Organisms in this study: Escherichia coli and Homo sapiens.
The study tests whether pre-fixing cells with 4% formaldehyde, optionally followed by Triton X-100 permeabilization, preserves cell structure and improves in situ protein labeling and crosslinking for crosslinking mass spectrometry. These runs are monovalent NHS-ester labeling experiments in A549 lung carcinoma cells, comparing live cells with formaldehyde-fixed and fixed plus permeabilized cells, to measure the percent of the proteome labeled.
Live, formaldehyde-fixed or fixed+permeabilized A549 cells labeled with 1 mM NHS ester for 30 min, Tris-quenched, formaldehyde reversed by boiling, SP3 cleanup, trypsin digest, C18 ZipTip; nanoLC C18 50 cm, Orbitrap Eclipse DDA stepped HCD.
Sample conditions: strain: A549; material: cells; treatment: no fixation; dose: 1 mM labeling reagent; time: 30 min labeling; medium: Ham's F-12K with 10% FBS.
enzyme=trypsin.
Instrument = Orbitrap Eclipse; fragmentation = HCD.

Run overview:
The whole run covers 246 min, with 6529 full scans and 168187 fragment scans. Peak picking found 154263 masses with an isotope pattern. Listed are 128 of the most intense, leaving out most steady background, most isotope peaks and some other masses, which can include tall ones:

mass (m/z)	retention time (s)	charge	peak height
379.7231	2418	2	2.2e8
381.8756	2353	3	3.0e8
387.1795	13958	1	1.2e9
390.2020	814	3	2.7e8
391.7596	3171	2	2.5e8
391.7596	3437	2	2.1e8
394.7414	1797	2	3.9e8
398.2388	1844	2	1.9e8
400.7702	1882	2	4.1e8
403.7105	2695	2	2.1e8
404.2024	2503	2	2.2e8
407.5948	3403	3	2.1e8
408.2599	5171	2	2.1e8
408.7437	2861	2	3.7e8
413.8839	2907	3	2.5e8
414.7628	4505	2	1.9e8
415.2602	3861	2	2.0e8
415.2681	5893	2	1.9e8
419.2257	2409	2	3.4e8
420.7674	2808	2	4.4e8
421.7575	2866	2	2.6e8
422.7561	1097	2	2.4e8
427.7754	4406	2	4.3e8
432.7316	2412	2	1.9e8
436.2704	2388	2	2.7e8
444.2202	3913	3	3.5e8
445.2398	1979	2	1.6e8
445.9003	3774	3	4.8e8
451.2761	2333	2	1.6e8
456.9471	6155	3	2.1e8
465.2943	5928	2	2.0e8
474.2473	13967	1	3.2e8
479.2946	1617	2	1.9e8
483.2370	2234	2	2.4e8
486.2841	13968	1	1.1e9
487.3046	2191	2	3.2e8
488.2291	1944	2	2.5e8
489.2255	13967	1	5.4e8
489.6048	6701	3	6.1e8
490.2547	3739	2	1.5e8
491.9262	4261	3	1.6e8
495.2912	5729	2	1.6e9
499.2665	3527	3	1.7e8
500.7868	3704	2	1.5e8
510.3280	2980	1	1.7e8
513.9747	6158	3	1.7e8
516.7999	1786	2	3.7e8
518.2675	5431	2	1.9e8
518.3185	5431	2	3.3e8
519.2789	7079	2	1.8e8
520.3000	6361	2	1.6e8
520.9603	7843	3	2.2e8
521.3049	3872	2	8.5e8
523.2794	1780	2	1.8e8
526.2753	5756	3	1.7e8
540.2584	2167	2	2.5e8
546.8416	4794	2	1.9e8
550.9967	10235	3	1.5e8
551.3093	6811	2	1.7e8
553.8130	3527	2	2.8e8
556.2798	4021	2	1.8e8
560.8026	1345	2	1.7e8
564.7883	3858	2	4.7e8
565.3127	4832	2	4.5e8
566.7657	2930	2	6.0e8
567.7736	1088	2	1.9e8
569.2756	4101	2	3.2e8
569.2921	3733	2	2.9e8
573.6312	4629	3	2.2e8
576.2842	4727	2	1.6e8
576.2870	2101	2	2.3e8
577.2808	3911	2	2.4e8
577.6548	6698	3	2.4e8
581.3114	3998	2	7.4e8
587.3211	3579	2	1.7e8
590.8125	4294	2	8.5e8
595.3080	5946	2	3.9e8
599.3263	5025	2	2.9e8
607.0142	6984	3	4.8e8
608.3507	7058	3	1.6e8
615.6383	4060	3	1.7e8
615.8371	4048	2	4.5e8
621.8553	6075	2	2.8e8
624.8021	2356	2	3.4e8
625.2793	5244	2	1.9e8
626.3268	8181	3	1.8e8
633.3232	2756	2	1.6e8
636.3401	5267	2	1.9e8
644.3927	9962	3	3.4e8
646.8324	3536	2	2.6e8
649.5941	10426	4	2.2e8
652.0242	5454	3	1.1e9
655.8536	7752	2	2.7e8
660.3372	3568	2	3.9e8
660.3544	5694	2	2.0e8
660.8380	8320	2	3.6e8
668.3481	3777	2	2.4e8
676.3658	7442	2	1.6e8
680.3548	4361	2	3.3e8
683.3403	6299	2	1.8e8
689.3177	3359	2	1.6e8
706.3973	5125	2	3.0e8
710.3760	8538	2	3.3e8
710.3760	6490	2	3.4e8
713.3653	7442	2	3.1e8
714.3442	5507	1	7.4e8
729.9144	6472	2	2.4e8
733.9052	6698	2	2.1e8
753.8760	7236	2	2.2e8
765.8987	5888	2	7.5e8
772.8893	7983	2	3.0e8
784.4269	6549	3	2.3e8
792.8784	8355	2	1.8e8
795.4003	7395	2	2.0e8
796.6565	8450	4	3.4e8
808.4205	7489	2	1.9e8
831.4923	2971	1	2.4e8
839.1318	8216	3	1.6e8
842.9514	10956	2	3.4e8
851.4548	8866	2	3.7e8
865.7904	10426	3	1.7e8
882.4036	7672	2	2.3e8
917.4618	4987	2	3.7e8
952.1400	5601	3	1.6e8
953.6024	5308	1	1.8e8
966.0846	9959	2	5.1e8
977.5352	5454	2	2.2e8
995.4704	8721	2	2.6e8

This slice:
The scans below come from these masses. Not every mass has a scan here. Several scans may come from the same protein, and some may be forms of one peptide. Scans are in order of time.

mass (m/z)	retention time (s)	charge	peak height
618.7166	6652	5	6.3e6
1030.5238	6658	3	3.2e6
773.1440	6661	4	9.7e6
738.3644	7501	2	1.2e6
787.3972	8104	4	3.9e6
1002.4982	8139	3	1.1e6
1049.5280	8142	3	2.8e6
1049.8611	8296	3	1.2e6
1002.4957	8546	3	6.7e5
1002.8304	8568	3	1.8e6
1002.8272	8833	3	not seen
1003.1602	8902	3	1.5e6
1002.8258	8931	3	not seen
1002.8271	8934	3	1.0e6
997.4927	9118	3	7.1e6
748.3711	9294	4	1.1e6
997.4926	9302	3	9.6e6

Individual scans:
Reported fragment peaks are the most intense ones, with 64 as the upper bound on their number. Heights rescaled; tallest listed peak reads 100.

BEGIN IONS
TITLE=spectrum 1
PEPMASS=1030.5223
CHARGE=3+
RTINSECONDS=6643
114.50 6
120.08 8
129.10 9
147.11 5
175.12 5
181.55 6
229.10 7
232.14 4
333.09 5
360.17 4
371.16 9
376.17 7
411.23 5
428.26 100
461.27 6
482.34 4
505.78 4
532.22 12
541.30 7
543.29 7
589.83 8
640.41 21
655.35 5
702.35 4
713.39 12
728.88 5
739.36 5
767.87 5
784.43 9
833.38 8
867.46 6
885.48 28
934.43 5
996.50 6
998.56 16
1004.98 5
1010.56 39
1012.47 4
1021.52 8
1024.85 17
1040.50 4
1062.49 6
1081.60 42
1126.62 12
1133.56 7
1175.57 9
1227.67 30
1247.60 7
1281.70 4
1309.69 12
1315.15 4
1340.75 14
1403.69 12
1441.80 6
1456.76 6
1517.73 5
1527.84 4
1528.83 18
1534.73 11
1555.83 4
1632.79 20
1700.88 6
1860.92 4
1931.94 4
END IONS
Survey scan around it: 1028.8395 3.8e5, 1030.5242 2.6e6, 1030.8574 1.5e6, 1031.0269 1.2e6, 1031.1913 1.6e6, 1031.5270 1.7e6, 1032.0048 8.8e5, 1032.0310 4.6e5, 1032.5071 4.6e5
Best match: RVIISAPSADAPMFVMGVNHEKYDNSLK - 0.99
Source protein: Glyceraldehyde-3-phosphate dehydrogenase (GAPDH, P04406)
Marked peaks: 120.08 = b2-NH3^2+ | 129.10 = y1-H2O | 147.11 = y1 | 229.10 = int. PM | 371.16 = int. PSAD | 376.17 = int. PMF | 461.27 = y4 | 482.34 = b4 | 505.78 = b10^2+ | 541.30 = b11^2+ | 589.83 = b12^2+ | 640.41 = b6 | 655.35 = b13^2+ | 702.35 = y12^2+ | 728.88 = b14^2+ | 739.36 = y6 | 767.87 = y13^2+ | 867.46 = y7 | 996.50 = y8 | 1004.98 = y17^2+ | 1010.56 = b10 | 1024.85 = precursor-NH3^3+ | 1040.50 = y18^2+ | 1081.60 = b11 | 1133.56 = y9 | 1247.60 = y10 | 1281.70 = a13 | 1309.69 = b13 | 1315.15 = b24^2+ | 1403.69 = y12 | 1456.76 = b14 | 1527.84 = a15 | 1534.73 = y13 | 1555.83 = b15

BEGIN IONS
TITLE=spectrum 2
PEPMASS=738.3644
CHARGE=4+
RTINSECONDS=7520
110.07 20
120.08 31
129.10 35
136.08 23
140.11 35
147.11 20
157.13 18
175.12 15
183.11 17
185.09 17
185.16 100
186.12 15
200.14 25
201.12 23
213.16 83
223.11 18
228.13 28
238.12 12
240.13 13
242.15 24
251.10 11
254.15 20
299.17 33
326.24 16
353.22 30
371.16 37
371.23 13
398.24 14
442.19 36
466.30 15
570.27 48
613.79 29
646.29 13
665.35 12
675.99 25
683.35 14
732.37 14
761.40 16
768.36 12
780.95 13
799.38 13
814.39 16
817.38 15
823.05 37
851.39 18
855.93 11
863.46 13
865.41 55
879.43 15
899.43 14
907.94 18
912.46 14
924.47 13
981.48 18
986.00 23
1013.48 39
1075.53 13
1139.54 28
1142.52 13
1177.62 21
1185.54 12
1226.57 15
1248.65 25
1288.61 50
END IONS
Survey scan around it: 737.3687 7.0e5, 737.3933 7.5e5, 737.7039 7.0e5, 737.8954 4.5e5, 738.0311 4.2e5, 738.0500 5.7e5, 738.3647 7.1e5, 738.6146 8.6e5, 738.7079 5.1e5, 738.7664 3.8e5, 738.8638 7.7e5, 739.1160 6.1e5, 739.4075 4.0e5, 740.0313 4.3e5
Best match: VIISAPSADAPM[+15.9949]FVMGVN[+0.9840]HEKYDNSLK - 0.35; else VIISAPSADAPMFVM[+15.9949]GVNHEKYDN[+0.9840]SLK - 0.25; else VIISAPSADAPMFVM[+15.9949]GVN[+0.9840]HEKYDNSLK - 0.25
Same sequence; the site is what is uncertain.
Source protein: Glyceraldehyde-3-phosphate dehydrogenase (GAPDH, P04406)
Marked peaks (first sequence): 110.07 = imm(H) | 120.08 = imm(F) | 129.10 = y1-H2O | 136.08 = imm(Y) | 147.11 = y1 | 185.16 = a2 | 213.16 = b2 | 326.24 = b3 | 371.16 = int. PSAD | 442.19 = int. PSADA | 466.30 = b5-H2O | 675.99 = y17^3+ | 768.36 = y13^2+ | 823.05 = y22^3+ | 981.48 = y17-CH4SO^2+ | 1013.48 = y17^2+ | 1185.54 = y21^2+

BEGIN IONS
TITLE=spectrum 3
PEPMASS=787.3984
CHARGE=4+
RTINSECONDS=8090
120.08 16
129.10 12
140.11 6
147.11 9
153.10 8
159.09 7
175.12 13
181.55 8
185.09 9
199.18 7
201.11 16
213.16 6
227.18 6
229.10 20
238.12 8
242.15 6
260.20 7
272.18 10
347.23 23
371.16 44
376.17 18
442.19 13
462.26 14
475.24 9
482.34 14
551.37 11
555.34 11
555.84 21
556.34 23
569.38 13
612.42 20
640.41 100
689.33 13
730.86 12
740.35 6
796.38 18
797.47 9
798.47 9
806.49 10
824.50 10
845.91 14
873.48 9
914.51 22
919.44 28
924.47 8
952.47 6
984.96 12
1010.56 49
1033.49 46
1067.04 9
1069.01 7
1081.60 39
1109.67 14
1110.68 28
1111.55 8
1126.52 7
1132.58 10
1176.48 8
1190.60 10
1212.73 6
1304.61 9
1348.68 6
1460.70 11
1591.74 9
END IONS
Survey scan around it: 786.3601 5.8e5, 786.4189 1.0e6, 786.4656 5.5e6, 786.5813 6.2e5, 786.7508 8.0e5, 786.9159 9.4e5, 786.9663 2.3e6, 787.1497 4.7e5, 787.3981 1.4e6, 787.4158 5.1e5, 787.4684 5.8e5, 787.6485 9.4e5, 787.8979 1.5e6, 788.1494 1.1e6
Compared with scan 1, the neutral mass is about 57.02 Da heavier. Recurring here: scan 1's b4, b6, b10, b11 and y1. Moved by the same mass, divided by the ion's charge: that scan's y7 to 924.47, y10 to 1304.61, y12 to 1460.70, y12^2+ to 730.86, y13 to 1591.74.
Best match: RVIISAPSADAPMFVMGVNHEK[+57.0215]YDNSLK - 0.60; else RVIISAPSADAPMFVMGVNHEKYD[+57.0215]NSLK - 0.15
Same sequence; the site is what is uncertain.
Source protein: Glyceraldehyde-3-phosphate dehydrogenase (GAPDH, P04406), if the peptide is right
Marked peaks (first sequence): 120.08 = b2-NH3^2+ | 129.10 = y1-H2O | 147.11 = y1 | 185.09 = int. PS | 199.18 = int. II-CO | 201.11 = int. PM-CO | 213.16 = int. VI | 227.18 = int. II | 229.10 = int. PM | 260.20 = y2 | 347.23 = y3 | 371.16 = int. PSAD | 376.17 = int. PMF | 442.19 = int. PSADA | 475.24 = int. PMFV | 482.34 = b4 | 551.37 = b5-H2O | 569.38 = b5 | 612.42 = a6 | 640.41 = b6 | 689.33 = y17^3+ | 730.86 = y12^2+ | 796.38 = y13^2+ | 806.49 = b8-H2O | 824.50 = b8 | 845.91 = y14^2+ | 919.44 = y15^2+ | 924.47 = y7 | 984.96 = y16^2+ | 1010.56 = b10 | 1033.49 = y17^2+ | 1069.01 = y18^2+ | 1081.60 = b11 | 1126.52 = y19^2+ | 1304.61 = y10 | 1460.70 = y12 | 1591.74 = y13

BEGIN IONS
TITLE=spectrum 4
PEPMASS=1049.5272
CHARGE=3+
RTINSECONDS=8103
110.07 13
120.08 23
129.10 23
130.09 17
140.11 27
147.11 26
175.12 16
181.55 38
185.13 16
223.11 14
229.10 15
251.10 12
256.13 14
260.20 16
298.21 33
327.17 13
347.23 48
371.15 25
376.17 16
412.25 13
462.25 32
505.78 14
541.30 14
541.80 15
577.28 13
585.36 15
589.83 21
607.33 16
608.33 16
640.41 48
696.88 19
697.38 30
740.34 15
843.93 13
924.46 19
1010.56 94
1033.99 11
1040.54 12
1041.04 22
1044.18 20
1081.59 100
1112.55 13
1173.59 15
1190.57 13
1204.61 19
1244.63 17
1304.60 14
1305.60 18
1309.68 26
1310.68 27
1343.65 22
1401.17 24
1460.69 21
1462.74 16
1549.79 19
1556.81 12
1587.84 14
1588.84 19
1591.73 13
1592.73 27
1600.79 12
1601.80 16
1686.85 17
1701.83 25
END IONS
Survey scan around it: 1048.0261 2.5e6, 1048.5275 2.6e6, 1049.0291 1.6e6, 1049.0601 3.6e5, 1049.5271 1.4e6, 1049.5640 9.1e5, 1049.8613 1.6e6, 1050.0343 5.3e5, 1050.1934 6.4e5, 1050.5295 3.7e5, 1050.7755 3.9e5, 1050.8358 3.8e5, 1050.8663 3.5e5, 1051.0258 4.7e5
Compared with scan 1, this peptide measures about 57.01 Da heavier. The peaks in common include scan 1's b6, b10, b10^2+, b11, b11^2+, b12^2+, b13 and y1. Moved by the same mass, divided by the ion's charge: that scan's b24^2+ to 1343.65, y7 to 924.46, y9 to 1190.57, y10 to 1304.60, y12 to 1460.69.
Best match: RVIISAPSADAPMFVMGVNHEK[+57.0215]YDNSLK - 0.75
Source protein: Glyceraldehyde-3-phosphate dehydrogenase (GAPDH, P04406), if the peptide is right
Marked peaks: 110.07 = imm(H) | 120.08 = b2-NH3^2+ | 129.10 = y1-H2O | 130.09 = y1-NH3 | 147.11 = y1 | 229.10 = int. PM | 256.13 = int. SAP | 260.20 = y2 | 327.17 = int. APSA | 347.23 = y3 | 371.15 = int. PSAD | 376.17 = int. PMF | 505.78 = b10^2+ | 541.30 = b11^2+ | 541.80 = b11^2+ iso1 | 589.83 = b12^2+ | 640.41 = b6 | 843.93 = b16^2+ | 924.46 = y7 | 1010.56 = b10 | 1081.59 = b11 | 1190.57 = y9 | 1204.61 = b22^2+ | 1304.60 = y10 | 1305.60 = y10 iso1 | 1309.68 = b13 | 1310.68 = b13 iso1 | 1343.65 = b24^2+ | 1460.69 = y12 | 1591.73 = y13 | 1686.85 = b16

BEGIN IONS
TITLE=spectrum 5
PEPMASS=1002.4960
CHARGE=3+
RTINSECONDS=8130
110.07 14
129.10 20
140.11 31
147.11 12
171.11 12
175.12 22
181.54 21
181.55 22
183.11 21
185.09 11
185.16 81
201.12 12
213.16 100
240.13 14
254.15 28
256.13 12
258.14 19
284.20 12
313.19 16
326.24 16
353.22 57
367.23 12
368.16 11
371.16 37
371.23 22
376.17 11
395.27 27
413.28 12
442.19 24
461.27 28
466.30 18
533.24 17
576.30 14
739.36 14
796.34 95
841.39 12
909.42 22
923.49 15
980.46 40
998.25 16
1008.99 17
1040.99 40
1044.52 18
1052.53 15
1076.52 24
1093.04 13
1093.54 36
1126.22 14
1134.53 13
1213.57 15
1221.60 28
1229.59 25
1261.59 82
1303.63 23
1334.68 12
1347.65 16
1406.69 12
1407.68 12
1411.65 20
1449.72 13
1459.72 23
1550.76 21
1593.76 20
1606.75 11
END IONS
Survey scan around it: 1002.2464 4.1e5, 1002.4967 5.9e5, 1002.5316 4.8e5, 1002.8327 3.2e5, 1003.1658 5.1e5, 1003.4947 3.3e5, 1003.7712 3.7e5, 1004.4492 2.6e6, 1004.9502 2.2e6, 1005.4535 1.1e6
Against scan 1, this peptide measures about 84.08 Da lighter. Recurring here: that scan's y1, y4 and y6.
Best match: VIISAPSADAPMFVM[+15.9949]GVNHEK[+56.0262]YDNSLK - 0.85
Source protein: Glyceraldehyde-3-phosphate dehydrogenase (GAPDH, P04406)
Marked peaks: 110.07 = imm(H) | 129.10 = y1-H2O | 147.11 = y1 | 185.16 = a2 | 213.16 = b2 | 256.13 = int. SAP | 326.24 = b3 | 371.16 = int. PSAD | 376.17 = int. PMF | 395.27 = b4-H2O | 413.28 = b4 | 442.19 = int. PSADA | 461.27 = y4 | 466.30 = b5-H2O | 576.30 = y5 | 739.36 = y6 | 923.49 = y7 | 1008.99 = y17-CH4SO^2+ | 1040.99 = y17^2+ | 1044.52 = y18-CH4SO^2+ | 1052.53 = y8 | 1076.52 = y18^2+ | 1229.59 = y22-CH4SO^2+ | 1261.59 = y22^2+ | 1303.63 = y10 | 1459.72 = y12 | 1606.75 = y13

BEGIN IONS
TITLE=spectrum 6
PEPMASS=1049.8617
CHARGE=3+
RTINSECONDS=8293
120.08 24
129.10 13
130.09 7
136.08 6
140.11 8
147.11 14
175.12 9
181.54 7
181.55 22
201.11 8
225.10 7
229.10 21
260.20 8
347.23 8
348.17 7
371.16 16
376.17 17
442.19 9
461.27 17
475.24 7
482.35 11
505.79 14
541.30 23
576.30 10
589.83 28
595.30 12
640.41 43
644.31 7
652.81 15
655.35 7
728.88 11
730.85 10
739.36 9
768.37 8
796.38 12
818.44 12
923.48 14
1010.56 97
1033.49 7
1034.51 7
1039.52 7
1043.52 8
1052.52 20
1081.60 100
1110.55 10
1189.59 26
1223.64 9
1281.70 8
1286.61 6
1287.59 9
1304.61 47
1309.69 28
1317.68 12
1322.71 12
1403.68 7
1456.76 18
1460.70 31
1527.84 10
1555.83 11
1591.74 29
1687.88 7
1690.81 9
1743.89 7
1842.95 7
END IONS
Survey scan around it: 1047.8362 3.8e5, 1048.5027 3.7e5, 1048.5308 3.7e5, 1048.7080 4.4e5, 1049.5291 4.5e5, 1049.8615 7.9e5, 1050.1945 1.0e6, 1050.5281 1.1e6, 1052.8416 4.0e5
Relative to scan 1, the neutral mass is about 58.02 Da heavier. Shared peaks include scan 1's b13, b13^2+, b14, b14^2+, b15, y1, y4 and y6.
Best match: RVIISAPSADAPMFVMGVNHEK[+58.0055]YDNSLK - 0.70
Source protein: Glyceraldehyde-3-phosphate dehydrogenase (GAPDH, P04406), if the peptide is right
Marked peaks: 120.08 = b2-NH3^2+ | 129.10 = y1-H2O | 130.09 = y1-NH3 | 136.08 = imm(Y) | 147.11 = y1 | 201.11 = int. PM-CO | 229.10 = int. PM | 260.20 = y2 | 347.23 = y3 | 371.16 = int. PSAD | 376.17 = int. PMF | 442.19 = int. PSADA | 461.27 = y4 | 475.24 = int. PMFV | 482.35 = b4 | 505.79 = b10^2+ | 541.30 = b11^2+ | 576.30 = y5 | 589.83 = b12^2+ | 640.41 = b6 | 644.31 = y10-H2O^2+ | 655.35 = b13^2+ | 728.88 = b14^2+ | 739.36 = y6 | 1010.56 = b10 | 1081.60 = b11 | 1281.70 = a13 | 1287.59 = y10-H2O | 1309.69 = b13 | 1456.76 = b14 | 1527.84 = a15 | 1555.83 = b15 | 1743.89 = b17 | 1842.95 = b18

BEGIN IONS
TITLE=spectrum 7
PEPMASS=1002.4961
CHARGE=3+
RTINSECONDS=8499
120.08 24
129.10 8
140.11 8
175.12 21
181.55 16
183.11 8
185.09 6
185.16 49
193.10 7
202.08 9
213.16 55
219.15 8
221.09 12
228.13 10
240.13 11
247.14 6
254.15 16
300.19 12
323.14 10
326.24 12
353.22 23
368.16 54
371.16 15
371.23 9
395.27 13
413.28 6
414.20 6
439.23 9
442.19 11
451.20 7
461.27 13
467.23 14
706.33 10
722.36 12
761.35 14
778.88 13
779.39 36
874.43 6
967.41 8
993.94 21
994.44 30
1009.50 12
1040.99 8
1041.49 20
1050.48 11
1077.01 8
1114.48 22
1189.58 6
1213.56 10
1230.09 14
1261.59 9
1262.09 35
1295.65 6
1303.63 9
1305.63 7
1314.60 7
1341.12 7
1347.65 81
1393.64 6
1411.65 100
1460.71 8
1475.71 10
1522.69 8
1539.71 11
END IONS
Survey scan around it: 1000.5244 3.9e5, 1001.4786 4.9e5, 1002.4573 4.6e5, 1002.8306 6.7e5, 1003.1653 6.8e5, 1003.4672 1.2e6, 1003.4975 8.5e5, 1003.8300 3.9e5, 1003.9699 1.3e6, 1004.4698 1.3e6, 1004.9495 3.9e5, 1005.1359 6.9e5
Best match: VIISAPSADAPMFVM[+15.9949]GVNHEK[+56.0262]YDNSLK - 0.25; else VIISAPSADAPM[+15.9949]FVMGVNHEK[+56.0262]YDNSLK - 0.10
Same sequence; the site is what is uncertain.
Source protein: Glyceraldehyde-3-phosphate dehydrogenase (GAPDH, P04406), if the peptide is right
Marked peaks (first sequence): 120.08 = imm(F) | 129.10 = y1-H2O | 185.16 = a2 | 213.16 = b2 | 326.24 = b3 | 395.27 = b4-H2O | 413.28 = b4 | 461.27 = y4 | 1040.99 = y17^2+ | 1189.58 = y9 | 1261.59 = y22^2+ | 1303.63 = y10

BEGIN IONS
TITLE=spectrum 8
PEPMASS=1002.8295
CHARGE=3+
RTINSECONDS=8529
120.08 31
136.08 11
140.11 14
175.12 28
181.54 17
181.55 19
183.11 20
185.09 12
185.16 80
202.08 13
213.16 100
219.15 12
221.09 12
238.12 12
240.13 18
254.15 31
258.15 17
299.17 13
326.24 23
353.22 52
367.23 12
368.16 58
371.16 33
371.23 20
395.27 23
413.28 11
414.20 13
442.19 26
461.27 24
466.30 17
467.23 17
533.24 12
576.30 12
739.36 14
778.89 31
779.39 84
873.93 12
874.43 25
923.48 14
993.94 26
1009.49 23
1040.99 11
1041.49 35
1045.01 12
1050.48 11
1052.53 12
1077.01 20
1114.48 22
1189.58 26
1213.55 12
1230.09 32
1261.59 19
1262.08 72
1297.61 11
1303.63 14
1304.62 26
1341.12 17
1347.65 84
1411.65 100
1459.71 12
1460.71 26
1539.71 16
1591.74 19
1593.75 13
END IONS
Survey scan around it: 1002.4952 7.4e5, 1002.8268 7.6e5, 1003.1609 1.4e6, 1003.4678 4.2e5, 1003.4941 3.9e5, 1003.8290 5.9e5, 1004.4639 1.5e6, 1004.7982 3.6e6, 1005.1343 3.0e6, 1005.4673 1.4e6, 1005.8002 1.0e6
Compared with scan 5, this peptide measures about 1.00 Da heavier. The peaks in common include scan 5's b2, b3, b4, y4, y5 and y6. Shifted by that mass, divided by the ion's charge: scan 5's y10 to 1304.62, y12 to 1460.71, y17^2+ to 1041.49, y18^2+ to 1077.01, y22^2+ to 1262.08.
Best match: VIISAPSADAPM[+15.9949]FVMGVNHEK[+57.0215]YDNSLK - 0.55; else VIISAPSADAPM[+15.9949]FVMGVNH[+57.0215]EKYDNSLK - 0.10; else VIISAPSADAPM[+15.9949]FVMGVNHE[+57.0215]KYDNSLK - 0.05
Same sequence; the site is what is uncertain.
Source protein: Glyceraldehyde-3-phosphate dehydrogenase (GAPDH, P04406), if the peptide is right
Marked peaks (first sequence): 120.08 = imm(F) | 136.08 = imm(Y) | 185.16 = a2 | 213.16 = b2 | 326.24 = b3 | 371.16 = int. PSAD | 395.27 = b4-H2O | 413.28 = b4 | 442.19 = int. PSADA | 461.27 = y4 | 466.30 = b5-H2O | 576.30 = y5 | 739.36 = y6 | 1009.49 = y17-CH4SO^2+ | 1041.49 = y17^2+ | 1045.01 = y18-CH4SO^2+ | 1077.01 = y18^2+ | 1213.55 = y21^2+ | 1230.09 = y22-CH4SO^2+ | 1262.08 = y22^2+ | 1297.61 = y23^2+ | 1304.62 = y10 | 1341.12 = y24^2+ | 1460.71 = y12 | 1591.74 = y13

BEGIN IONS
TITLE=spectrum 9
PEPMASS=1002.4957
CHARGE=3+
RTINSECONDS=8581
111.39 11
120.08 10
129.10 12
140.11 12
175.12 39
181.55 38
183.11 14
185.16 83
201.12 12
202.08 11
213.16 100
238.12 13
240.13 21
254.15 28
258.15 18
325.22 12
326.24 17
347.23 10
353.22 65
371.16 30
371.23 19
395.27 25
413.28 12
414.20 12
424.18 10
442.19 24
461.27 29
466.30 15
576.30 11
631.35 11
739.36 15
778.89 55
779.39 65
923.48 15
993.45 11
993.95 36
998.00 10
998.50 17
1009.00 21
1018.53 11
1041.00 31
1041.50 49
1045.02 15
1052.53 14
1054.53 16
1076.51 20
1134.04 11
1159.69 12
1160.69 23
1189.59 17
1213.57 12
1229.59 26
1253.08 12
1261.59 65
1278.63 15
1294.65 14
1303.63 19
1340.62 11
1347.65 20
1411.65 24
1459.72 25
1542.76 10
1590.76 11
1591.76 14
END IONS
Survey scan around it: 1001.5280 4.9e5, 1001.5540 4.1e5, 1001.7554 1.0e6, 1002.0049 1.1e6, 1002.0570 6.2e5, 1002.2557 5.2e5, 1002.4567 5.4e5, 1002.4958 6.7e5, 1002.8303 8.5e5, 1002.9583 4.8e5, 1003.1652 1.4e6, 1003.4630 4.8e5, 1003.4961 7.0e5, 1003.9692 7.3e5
Same precursor as scan 5, but 8 min later. A modification may sit on another residue here, which would move the fragments between the two sites. The peaks in common include scan 5's y6, y7, y8, y10, y12, y17^2+, y18^2+ and y22^2+.
Best match: VIISAPSADAPM[+15.9949]FVMGVNHEK[+56.0262]YDNSLK - 0.80; else VIISAPSADAPMFVM[+15.9949]GVNHEK[+56.0262]YDNSLK - 0.10
Same sequence; the site is what is uncertain.
Source protein: Glyceraldehyde-3-phosphate dehydrogenase (GAPDH, P04406)
Marked peaks (first sequence): 120.08 = imm(F) | 129.10 = y1-H2O | 185.16 = a2 | 213.16 = b2 | 326.24 = b3 | 347.23 = y3 | 371.16 = int. PSAD | 395.27 = b4-H2O | 413.28 = b4 | 442.19 = int. PSADA | 461.27 = y4 | 466.30 = b5-H2O | 576.30 = y5 | 739.36 = y6 | 923.48 = y7 | 1009.00 = y17-CH4SO^2+ | 1041.00 = y17^2+ | 1041.50 = y17^2+ iso1 | 1052.53 = y8 | 1076.51 = y18^2+ | 1134.04 = y19^2+ | 1189.59 = y9 | 1229.59 = y22-CH4SO^2+ | 1253.08 = y22-NH3^2+ | 1261.59 = y22^2+ | 1303.63 = y10 | 1340.62 = y24^2+ | 1459.72 = y12 | 1590.76 = y13 | 1591.76 = y13 iso1

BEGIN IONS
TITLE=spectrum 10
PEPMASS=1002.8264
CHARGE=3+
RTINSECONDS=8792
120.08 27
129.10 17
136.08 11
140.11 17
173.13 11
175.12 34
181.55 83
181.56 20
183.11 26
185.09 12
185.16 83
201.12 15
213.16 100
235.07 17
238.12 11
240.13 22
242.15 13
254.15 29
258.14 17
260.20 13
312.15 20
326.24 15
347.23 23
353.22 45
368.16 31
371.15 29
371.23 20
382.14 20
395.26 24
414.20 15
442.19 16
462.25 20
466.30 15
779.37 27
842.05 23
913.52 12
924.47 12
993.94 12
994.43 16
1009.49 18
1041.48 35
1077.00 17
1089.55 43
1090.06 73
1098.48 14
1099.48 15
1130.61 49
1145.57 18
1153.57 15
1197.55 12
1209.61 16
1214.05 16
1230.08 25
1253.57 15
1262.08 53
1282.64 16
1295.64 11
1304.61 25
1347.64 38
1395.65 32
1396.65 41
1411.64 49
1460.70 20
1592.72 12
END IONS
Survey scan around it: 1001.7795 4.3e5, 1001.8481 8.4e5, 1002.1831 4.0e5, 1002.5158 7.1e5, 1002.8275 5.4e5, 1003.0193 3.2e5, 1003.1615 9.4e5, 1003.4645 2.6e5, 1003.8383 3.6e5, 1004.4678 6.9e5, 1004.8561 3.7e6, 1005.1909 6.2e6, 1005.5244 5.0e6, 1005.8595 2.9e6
Best match: VIISAPSADAPMFVM[+15.9949]GVNHEK[+57.0215]YDNSLK - 0.30; else VIISAPSADAPM[+15.9949]FVMGVNHEK[+57.0215]YDNSLK - 0.05
Same sequence; the site is what is uncertain.
Source protein: Glyceraldehyde-3-phosphate dehydrogenase (GAPDH, P04406), if the peptide is right
Marked peaks (first sequence): 120.08 = imm(F) | 129.10 = y1-H2O | 136.08 = imm(Y) | 185.16 = a2 | 213.16 = b2 | 260.20 = y2 | 326.24 = b3 | 347.23 = y3 | 371.15 = int. PSAD | 395.26 = b4-H2O | 442.19 = int. PSADA | 466.30 = b5-H2O | 924.47 = y7 | 1009.49 = y17-CH4SO^2+ | 1041.48 = y17^2+ | 1077.00 = y18^2+ | 1153.57 = b12 | 1230.08 = y22-CH4SO^2+ | 1253.57 = y22-NH3^2+ | 1262.08 = y22^2+ | 1282.64 = b13-H2O | 1304.61 = y10 | 1460.70 = y12

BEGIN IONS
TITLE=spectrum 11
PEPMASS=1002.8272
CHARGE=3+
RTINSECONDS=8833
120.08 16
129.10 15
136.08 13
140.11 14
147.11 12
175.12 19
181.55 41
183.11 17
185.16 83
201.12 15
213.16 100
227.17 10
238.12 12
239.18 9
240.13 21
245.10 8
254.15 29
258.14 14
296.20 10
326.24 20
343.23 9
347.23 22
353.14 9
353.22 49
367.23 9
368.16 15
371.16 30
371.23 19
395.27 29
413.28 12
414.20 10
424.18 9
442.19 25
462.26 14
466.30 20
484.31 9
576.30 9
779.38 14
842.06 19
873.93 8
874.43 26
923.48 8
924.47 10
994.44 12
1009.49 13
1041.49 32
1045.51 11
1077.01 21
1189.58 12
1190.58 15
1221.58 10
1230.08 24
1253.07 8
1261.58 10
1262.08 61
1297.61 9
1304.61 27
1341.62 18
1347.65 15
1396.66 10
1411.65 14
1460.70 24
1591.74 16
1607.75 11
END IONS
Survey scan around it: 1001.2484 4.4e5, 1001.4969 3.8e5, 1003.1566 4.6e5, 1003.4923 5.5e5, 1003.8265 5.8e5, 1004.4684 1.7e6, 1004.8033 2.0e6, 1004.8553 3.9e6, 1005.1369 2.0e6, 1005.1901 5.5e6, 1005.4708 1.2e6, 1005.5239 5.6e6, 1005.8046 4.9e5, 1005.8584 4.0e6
Best match: VIISAPSADAPM[+15.9949]FVMGVNHEK[+57.0215]YDNSLK - 0.40; else VIISAPSADAPMFVM[+15.9949]GVNHEK[+57.0215]YDNSLK - 0.30
Same sequence; the site is what is uncertain.
Source protein: Glyceraldehyde-3-phosphate dehydrogenase (GAPDH, P04406), if the peptide is right
Marked peaks (first sequence): 120.08 = imm(F) | 129.10 = y1-H2O | 136.08 = imm(Y) | 147.11 = y1 | 183.11 = int. IS-H2O | 185.16 = a2 | 201.12 = int. IS | 213.16 = b2 | 227.17 = int. II | 245.10 = int. PM[+15.9949] | 326.24 = b3 | 347.23 = y3 | 371.16 = int. PSAD | 395.27 = b4-H2O | 413.28 = b4 | 442.19 = int. PSADA | 466.30 = b5-H2O | 484.31 = b5 | 576.30 = y5 | 924.47 = y7 | 1009.49 = y17-CH4SO^2+ | 1041.49 = y17^2+ | 1077.01 = y18^2+ | 1190.58 = y9 | 1230.08 = y22-CH4SO^2+ | 1253.07 = y22-H2O^2+ | 1262.08 = y22^2+ | 1297.61 = y23^2+ | 1304.61 = y10 | 1460.70 = y12 | 1591.74 = y13

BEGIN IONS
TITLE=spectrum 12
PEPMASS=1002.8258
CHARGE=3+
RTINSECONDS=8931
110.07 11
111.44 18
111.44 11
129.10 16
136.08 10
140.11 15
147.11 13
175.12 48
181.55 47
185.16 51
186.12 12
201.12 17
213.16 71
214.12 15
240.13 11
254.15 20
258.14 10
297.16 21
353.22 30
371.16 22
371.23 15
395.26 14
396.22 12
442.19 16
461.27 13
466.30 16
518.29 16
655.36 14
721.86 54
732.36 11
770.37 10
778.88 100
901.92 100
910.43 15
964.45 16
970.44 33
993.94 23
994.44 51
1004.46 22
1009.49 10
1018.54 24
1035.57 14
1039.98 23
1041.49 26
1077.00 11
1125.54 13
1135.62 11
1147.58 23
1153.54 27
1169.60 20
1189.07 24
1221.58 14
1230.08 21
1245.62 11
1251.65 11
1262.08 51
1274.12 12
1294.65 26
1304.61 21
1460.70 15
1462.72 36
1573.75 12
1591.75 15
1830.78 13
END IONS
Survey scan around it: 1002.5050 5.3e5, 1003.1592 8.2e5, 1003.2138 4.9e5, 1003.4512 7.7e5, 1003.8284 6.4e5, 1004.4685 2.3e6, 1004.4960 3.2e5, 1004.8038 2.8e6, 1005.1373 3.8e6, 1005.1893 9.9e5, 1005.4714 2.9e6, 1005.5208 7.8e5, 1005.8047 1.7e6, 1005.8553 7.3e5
Best match: VIISAPSADAPM[+15.9949]FVMGVNHEK[+57.0215]YDNSLK - 0.25; else VIISAPSADAPM[+15.9949]FVMGVNHEKYD[+57.0215]NSLK - 0.05; else VIISAPSADAPM[+15.9949]FVMGVNH[+57.0215]EKYDNSLK - 0.05
Same sequence; the site is what is uncertain.
Source protein: Glyceraldehyde-3-phosphate dehydrogenase (GAPDH, P04406), if the peptide is right
Marked peaks (first sequence): 110.07 = imm(H) | 129.10 = y1-H2O | 136.08 = imm(Y) | 147.11 = y1 | 185.16 = a2 | 213.16 = b2 | 371.16 = int. PSAD | 395.26 = b4-H2O | 442.19 = int. PSADA | 461.27 = y4 | 466.30 = b5-H2O | 910.43 = y15-H2O^2+ | 1009.49 = y17-CH4SO^2+ | 1041.49 = y17^2+ | 1077.00 = y18^2+ | 1125.54 = b21-H2O^2+ | 1230.08 = y22-CH4SO^2+ | 1262.08 = y22^2+ | 1304.61 = y10 | 1460.70 = y12 | 1573.75 = y13-H2O | 1591.75 = y13

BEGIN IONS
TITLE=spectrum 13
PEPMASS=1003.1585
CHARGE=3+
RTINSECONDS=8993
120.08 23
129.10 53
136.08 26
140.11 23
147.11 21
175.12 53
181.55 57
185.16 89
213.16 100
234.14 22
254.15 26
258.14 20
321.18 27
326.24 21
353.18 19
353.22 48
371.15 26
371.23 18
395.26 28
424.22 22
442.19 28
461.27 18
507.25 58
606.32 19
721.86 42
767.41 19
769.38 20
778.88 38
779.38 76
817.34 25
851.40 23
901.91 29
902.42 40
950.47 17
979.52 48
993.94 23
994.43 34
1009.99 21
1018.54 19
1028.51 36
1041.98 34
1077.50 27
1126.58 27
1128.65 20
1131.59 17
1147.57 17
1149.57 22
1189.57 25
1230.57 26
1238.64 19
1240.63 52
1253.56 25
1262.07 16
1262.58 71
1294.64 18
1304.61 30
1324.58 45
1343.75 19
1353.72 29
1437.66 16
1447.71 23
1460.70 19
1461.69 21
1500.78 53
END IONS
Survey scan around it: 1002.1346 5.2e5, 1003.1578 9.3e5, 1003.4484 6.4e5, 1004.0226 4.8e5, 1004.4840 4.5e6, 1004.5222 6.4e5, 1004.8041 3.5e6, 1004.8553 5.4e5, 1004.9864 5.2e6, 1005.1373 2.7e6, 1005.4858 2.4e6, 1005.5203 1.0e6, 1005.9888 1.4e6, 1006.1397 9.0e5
Best match: VIISAPSADAPMFVM[+15.9949]GVNHEK[+58.0055]YDNSLK - 0.25; else VIISAPSADAPM[+15.9949]FVMGVNHEK[+58.0055]YDNSLK - 0.10
Same sequence; the site is what is uncertain.
Source protein: Glyceraldehyde-3-phosphate dehydrogenase (GAPDH, P04406), if the peptide is right
Marked peaks (first sequence): 120.08 = imm(F) | 129.10 = y1-H2O | 136.08 = imm(Y) | 147.11 = y1 | 185.16 = a2 | 213.16 = b2 | 326.24 = b3 | 371.15 = int. PSAD | 395.26 = b4-H2O | 442.19 = int. PSADA | 461.27 = y4 | 1077.50 = y18^2+ | 1230.57 = y22-CH4SO^2+ | 1253.56 = y22-H2O^2+ | 1262.58 = y22^2+ | 1461.69 = y12

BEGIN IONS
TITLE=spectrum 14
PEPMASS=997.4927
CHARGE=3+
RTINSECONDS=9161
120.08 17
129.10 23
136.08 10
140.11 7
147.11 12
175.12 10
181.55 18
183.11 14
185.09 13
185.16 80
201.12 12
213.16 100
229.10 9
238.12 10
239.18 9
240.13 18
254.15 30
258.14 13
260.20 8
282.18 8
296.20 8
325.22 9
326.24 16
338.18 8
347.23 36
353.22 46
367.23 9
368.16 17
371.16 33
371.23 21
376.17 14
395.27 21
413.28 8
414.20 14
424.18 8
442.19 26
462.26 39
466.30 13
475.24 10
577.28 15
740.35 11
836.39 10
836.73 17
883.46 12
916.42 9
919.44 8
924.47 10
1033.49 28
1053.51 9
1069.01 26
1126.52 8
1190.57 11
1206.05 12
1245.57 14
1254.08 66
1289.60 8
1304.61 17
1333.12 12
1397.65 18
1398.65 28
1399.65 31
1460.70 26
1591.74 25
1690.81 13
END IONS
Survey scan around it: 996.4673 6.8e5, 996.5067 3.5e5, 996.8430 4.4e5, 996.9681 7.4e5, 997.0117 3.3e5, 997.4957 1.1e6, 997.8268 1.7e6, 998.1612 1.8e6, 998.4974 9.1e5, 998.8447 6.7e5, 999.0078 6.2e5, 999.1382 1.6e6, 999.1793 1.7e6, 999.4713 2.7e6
Relative to scan 5, the neutral mass is about 15.01 Da lighter. Shared peaks include scan 5's b2, b3, b4 and y1. Moved by the same mass, divided by the ion's charge: scan 5's y13 to 1591.74, y17^2+ to 1033.49, y18^2+ to 1069.01, y22^2+ to 1254.08.
Best match: VIISAPSADAPMFVMGVNHEK[+57.0215]YDNSLK - 0.55; else VIISAPSADAPMFVMGVNHEKYD[+57.0215]NSLK - 0.15
Same sequence; the site is what is uncertain.
Source protein: Glyceraldehyde-3-phosphate dehydrogenase (GAPDH, P04406), if the peptide is right
Marked peaks (first sequence): 120.08 = imm(F) | 129.10 = y1-H2O | 136.08 = imm(Y) | 147.11 = y1 | 183.11 = int. IS-H2O | 185.09 = int. PS | 185.16 = a2 | 201.12 = int. IS | 213.16 = b2 | 229.10 = int. PM | 260.20 = y2 | 326.24 = b3 | 347.23 = y3 | 371.16 = int. PSAD | 376.17 = int. PMF | 395.27 = b4-H2O | 413.28 = b4 | 442.19 = int. PSADA | 466.30 = b5-H2O | 475.24 = int. PMFV | 919.44 = y15^2+ | 924.47 = y7 | 1033.49 = y17^2+ | 1053.51 = y8 | 1069.01 = y18^2+ | 1126.52 = y19^2+ | 1190.57 = y9 | 1245.57 = y22-NH3^2+ | 1254.08 = y22^2+ | 1289.60 = y23^2+ | 1304.61 = y10 | 1333.12 = y24^2+ | 1460.70 = y12 | 1591.74 = y13 | 1690.81 = y14

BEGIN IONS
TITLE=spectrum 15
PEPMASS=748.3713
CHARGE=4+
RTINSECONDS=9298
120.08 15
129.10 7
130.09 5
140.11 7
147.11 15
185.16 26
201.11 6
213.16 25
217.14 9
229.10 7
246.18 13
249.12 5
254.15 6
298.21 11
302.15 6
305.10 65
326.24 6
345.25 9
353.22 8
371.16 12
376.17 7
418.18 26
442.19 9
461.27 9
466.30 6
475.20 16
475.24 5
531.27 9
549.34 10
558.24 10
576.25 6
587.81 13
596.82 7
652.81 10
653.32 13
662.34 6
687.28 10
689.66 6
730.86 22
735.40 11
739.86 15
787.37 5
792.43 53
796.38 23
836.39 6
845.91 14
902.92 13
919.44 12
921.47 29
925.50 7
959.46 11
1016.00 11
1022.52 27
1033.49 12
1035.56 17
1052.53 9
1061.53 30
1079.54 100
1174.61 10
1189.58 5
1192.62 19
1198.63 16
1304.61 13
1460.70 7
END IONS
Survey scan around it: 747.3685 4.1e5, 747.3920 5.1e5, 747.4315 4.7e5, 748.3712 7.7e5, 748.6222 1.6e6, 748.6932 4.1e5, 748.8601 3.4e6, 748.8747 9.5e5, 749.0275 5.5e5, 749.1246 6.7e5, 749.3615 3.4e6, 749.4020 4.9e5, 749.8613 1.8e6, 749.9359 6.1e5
Best match: VIISAPSADAPMFVMGVNHEK[+57.0215]YDNSLK - 0.25; else VIISAPSADAPMFVMGVNHEKYD[+57.0215]NSLK - 0.05; else VIISAPSADAPMFVMGVNH[+57.0215]EKYDNSLK - 0.05
Same sequence; the site is what is uncertain.
Source protein: Glyceraldehyde-3-phosphate dehydrogenase (GAPDH, P04406), if the peptide is right
Marked peaks (first sequence): 120.08 = imm(F) | 129.10 = y1-H2O | 130.09 = y1-NH3 | 147.11 = y1 | 185.16 = a2 | 213.16 = b2 | 326.24 = b3 | 371.16 = int. PSAD | 376.17 = int. PMF | 442.19 = int. PSADA | 461.27 = y4 | 466.30 = b5-H2O | 652.81 = y10^2+ | 730.86 = y12^2+ | 787.37 = y13-H2O^2+ | 796.38 = y13^2+ | 836.39 = y22^3+ | 845.91 = y14^2+ | 919.44 = y15^2+ | 925.50 = b10 | 1033.49 = y17^2+ | 1304.61 = y10 | 1460.70 = y12

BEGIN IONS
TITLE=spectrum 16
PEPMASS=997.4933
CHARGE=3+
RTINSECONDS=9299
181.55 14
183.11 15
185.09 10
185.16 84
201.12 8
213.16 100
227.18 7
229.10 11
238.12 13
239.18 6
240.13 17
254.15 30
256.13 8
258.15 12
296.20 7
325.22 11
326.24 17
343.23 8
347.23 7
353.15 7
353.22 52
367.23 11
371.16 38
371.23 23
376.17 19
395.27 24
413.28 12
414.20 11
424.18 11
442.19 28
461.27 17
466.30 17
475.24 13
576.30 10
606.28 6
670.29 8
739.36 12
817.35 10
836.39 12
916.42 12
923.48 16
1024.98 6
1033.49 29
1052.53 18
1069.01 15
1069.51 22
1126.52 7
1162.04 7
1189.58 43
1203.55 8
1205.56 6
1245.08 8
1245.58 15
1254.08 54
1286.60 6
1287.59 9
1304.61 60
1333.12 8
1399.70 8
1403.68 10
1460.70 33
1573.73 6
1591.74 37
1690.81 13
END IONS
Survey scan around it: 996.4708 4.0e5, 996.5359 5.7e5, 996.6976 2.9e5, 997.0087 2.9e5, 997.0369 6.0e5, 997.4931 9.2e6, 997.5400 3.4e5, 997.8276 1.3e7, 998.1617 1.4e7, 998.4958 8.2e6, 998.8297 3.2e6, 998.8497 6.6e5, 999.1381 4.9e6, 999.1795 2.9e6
Compared with scan 1, the neutral mass is about 99.09 Da lighter. The peaks in common include scan 1's y4 and y6. Shifted by that mass: that scan's y12 to 1304.61 (y10 here).
Best match: VIISAPSADAPMFVMGVNHEK[+57.0215]YDNSLK - 0.55; else VIISAPSADAPMFVMGVNH[+57.0215]EKYDNSLK - 0.10; else VIISAPSADAPMFVMGVNHE[+57.0215]KYDNSLK - 0.05
Same sequence; the site is what is uncertain.
Source protein: Glyceraldehyde-3-phosphate dehydrogenase (GAPDH, P04406), if the peptide is right
Marked peaks (first sequence): 183.11 = int. IS-H2O | 185.09 = int. PS | 185.16 = a2 | 201.12 = int. IS | 213.16 = b2 | 227.18 = int. II | 229.10 = int. PM | 238.12 = int. SAP-H2O | 256.13 = int. SAP | 326.24 = b3 | 347.23 = y3 | 371.16 = int. PSAD | 376.17 = int. PMF | 395.27 = b4-H2O | 413.28 = b4 | 442.19 = int. PSADA | 461.27 = y4 | 466.30 = b5-H2O | 475.24 = int. PMFV | 576.30 = y5 | 606.28 = int. PMFVM | 739.36 = y6 | 1024.98 = b20-H2O^2+ | 1033.49 = y17^2+ | 1069.01 = y18^2+ | 1069.51 = y18^2+ iso1 | 1126.52 = y19^2+ | 1162.04 = y20^2+ | 1205.56 = y21^2+ | 1245.08 = y22-H2O^2+ | 1245.58 = y22-NH3^2+ | 1254.08 = y22^2+ | 1286.60 = y10-H2O | 1287.59 = y10-NH3 | 1304.61 = y10 | 1333.12 = y24^2+ | 1403.68 = y11 | 1460.70 = y12 | 1573.73 = y13-H2O | 1591.74 = y13 | 1690.81 = y14

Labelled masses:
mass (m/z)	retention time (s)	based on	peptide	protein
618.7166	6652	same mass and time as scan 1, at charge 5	RVIISAPSADAPMFVMGVNHEKYDNSLK	GAPDH
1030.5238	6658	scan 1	RVIISAPSADAPMFVMGVNHEKYDNSLK	GAPDH
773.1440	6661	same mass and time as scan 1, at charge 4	RVIISAPSADAPMFVMGVNHEKYDNSLK	GAPDH
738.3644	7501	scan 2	VIISAPSADAPM[+15.9949]FVMGVN[+0.9840]HEKYDNSLK (site uncertain)	GAPDH
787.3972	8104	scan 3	RVIISAPSADAPMFVMGVNHEK[+57.0215]YDNSLK (uncertain)	GAPDH, if the peptide is right
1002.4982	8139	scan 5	VIISAPSADAPMFVM[+15.9949]GVNHEK[+56.0262]YDNSLK	GAPDH
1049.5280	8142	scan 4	RVIISAPSADAPMFVMGVNHEK[+57.0215]YDNSLK (uncertain)	GAPDH, if the peptide is right
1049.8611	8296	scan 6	RVIISAPSADAPMFVMGVNHEK[+58.0055]YDNSLK (uncertain)	GAPDH, if the peptide is right
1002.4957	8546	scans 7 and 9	VIISAPSADAPM[+15.9949]FVMGVNHEK[+56.0262]YDNSLK (site uncertain)	GAPDH
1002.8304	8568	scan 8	VIISAPSADAPM[+15.9949]FVMGVNHEK[+57.0215]YDNSLK (uncertain)	GAPDH, if the peptide is right
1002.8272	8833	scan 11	VIISAPSADAPM[+15.9949]FVMGVNHEK[+57.0215]YDNSLK (only a guess)	GAPDH, if the peptide is right
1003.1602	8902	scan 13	VIISAPSADAPMFVM[+15.9949]GVNHEK[+58.0055]YDNSLK (only a guess)	GAPDH, if the peptide is right
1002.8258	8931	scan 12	VIISAPSADAPM[+15.9949]FVMGVNHEK[+57.0215]YDNSLK (only a guess)	GAPDH, if the peptide is right
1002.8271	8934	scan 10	VIISAPSADAPMFVM[+15.9949]GVNHEK[+57.0215]YDNSLK (only a guess)	GAPDH, if the peptide is right
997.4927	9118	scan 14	VIISAPSADAPMFVMGVNHEK[+57.0215]YDNSLK (uncertain)	GAPDH, if the peptide is right
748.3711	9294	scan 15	VIISAPSADAPMFVMGVNHEK[+57.0215]YDNSLK (only a guess)	GAPDH, if the peptide is right
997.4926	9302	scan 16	VIISAPSADAPMFVMGVNHEK[+57.0215]YDNSLK (uncertain)	GAPDH, if the peptide is right

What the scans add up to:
- Scans 1, 2, 5 and 9: 2 peptides of Glyceraldehyde-3-phosphate dehydrogenase (GAPDH, P04406). These scans cover residues 118-145 of its 335 residues. Scans 3, 4, 6, 7, 8, 10, 11, 12, 13, 14, 15 and 16 may belong here too.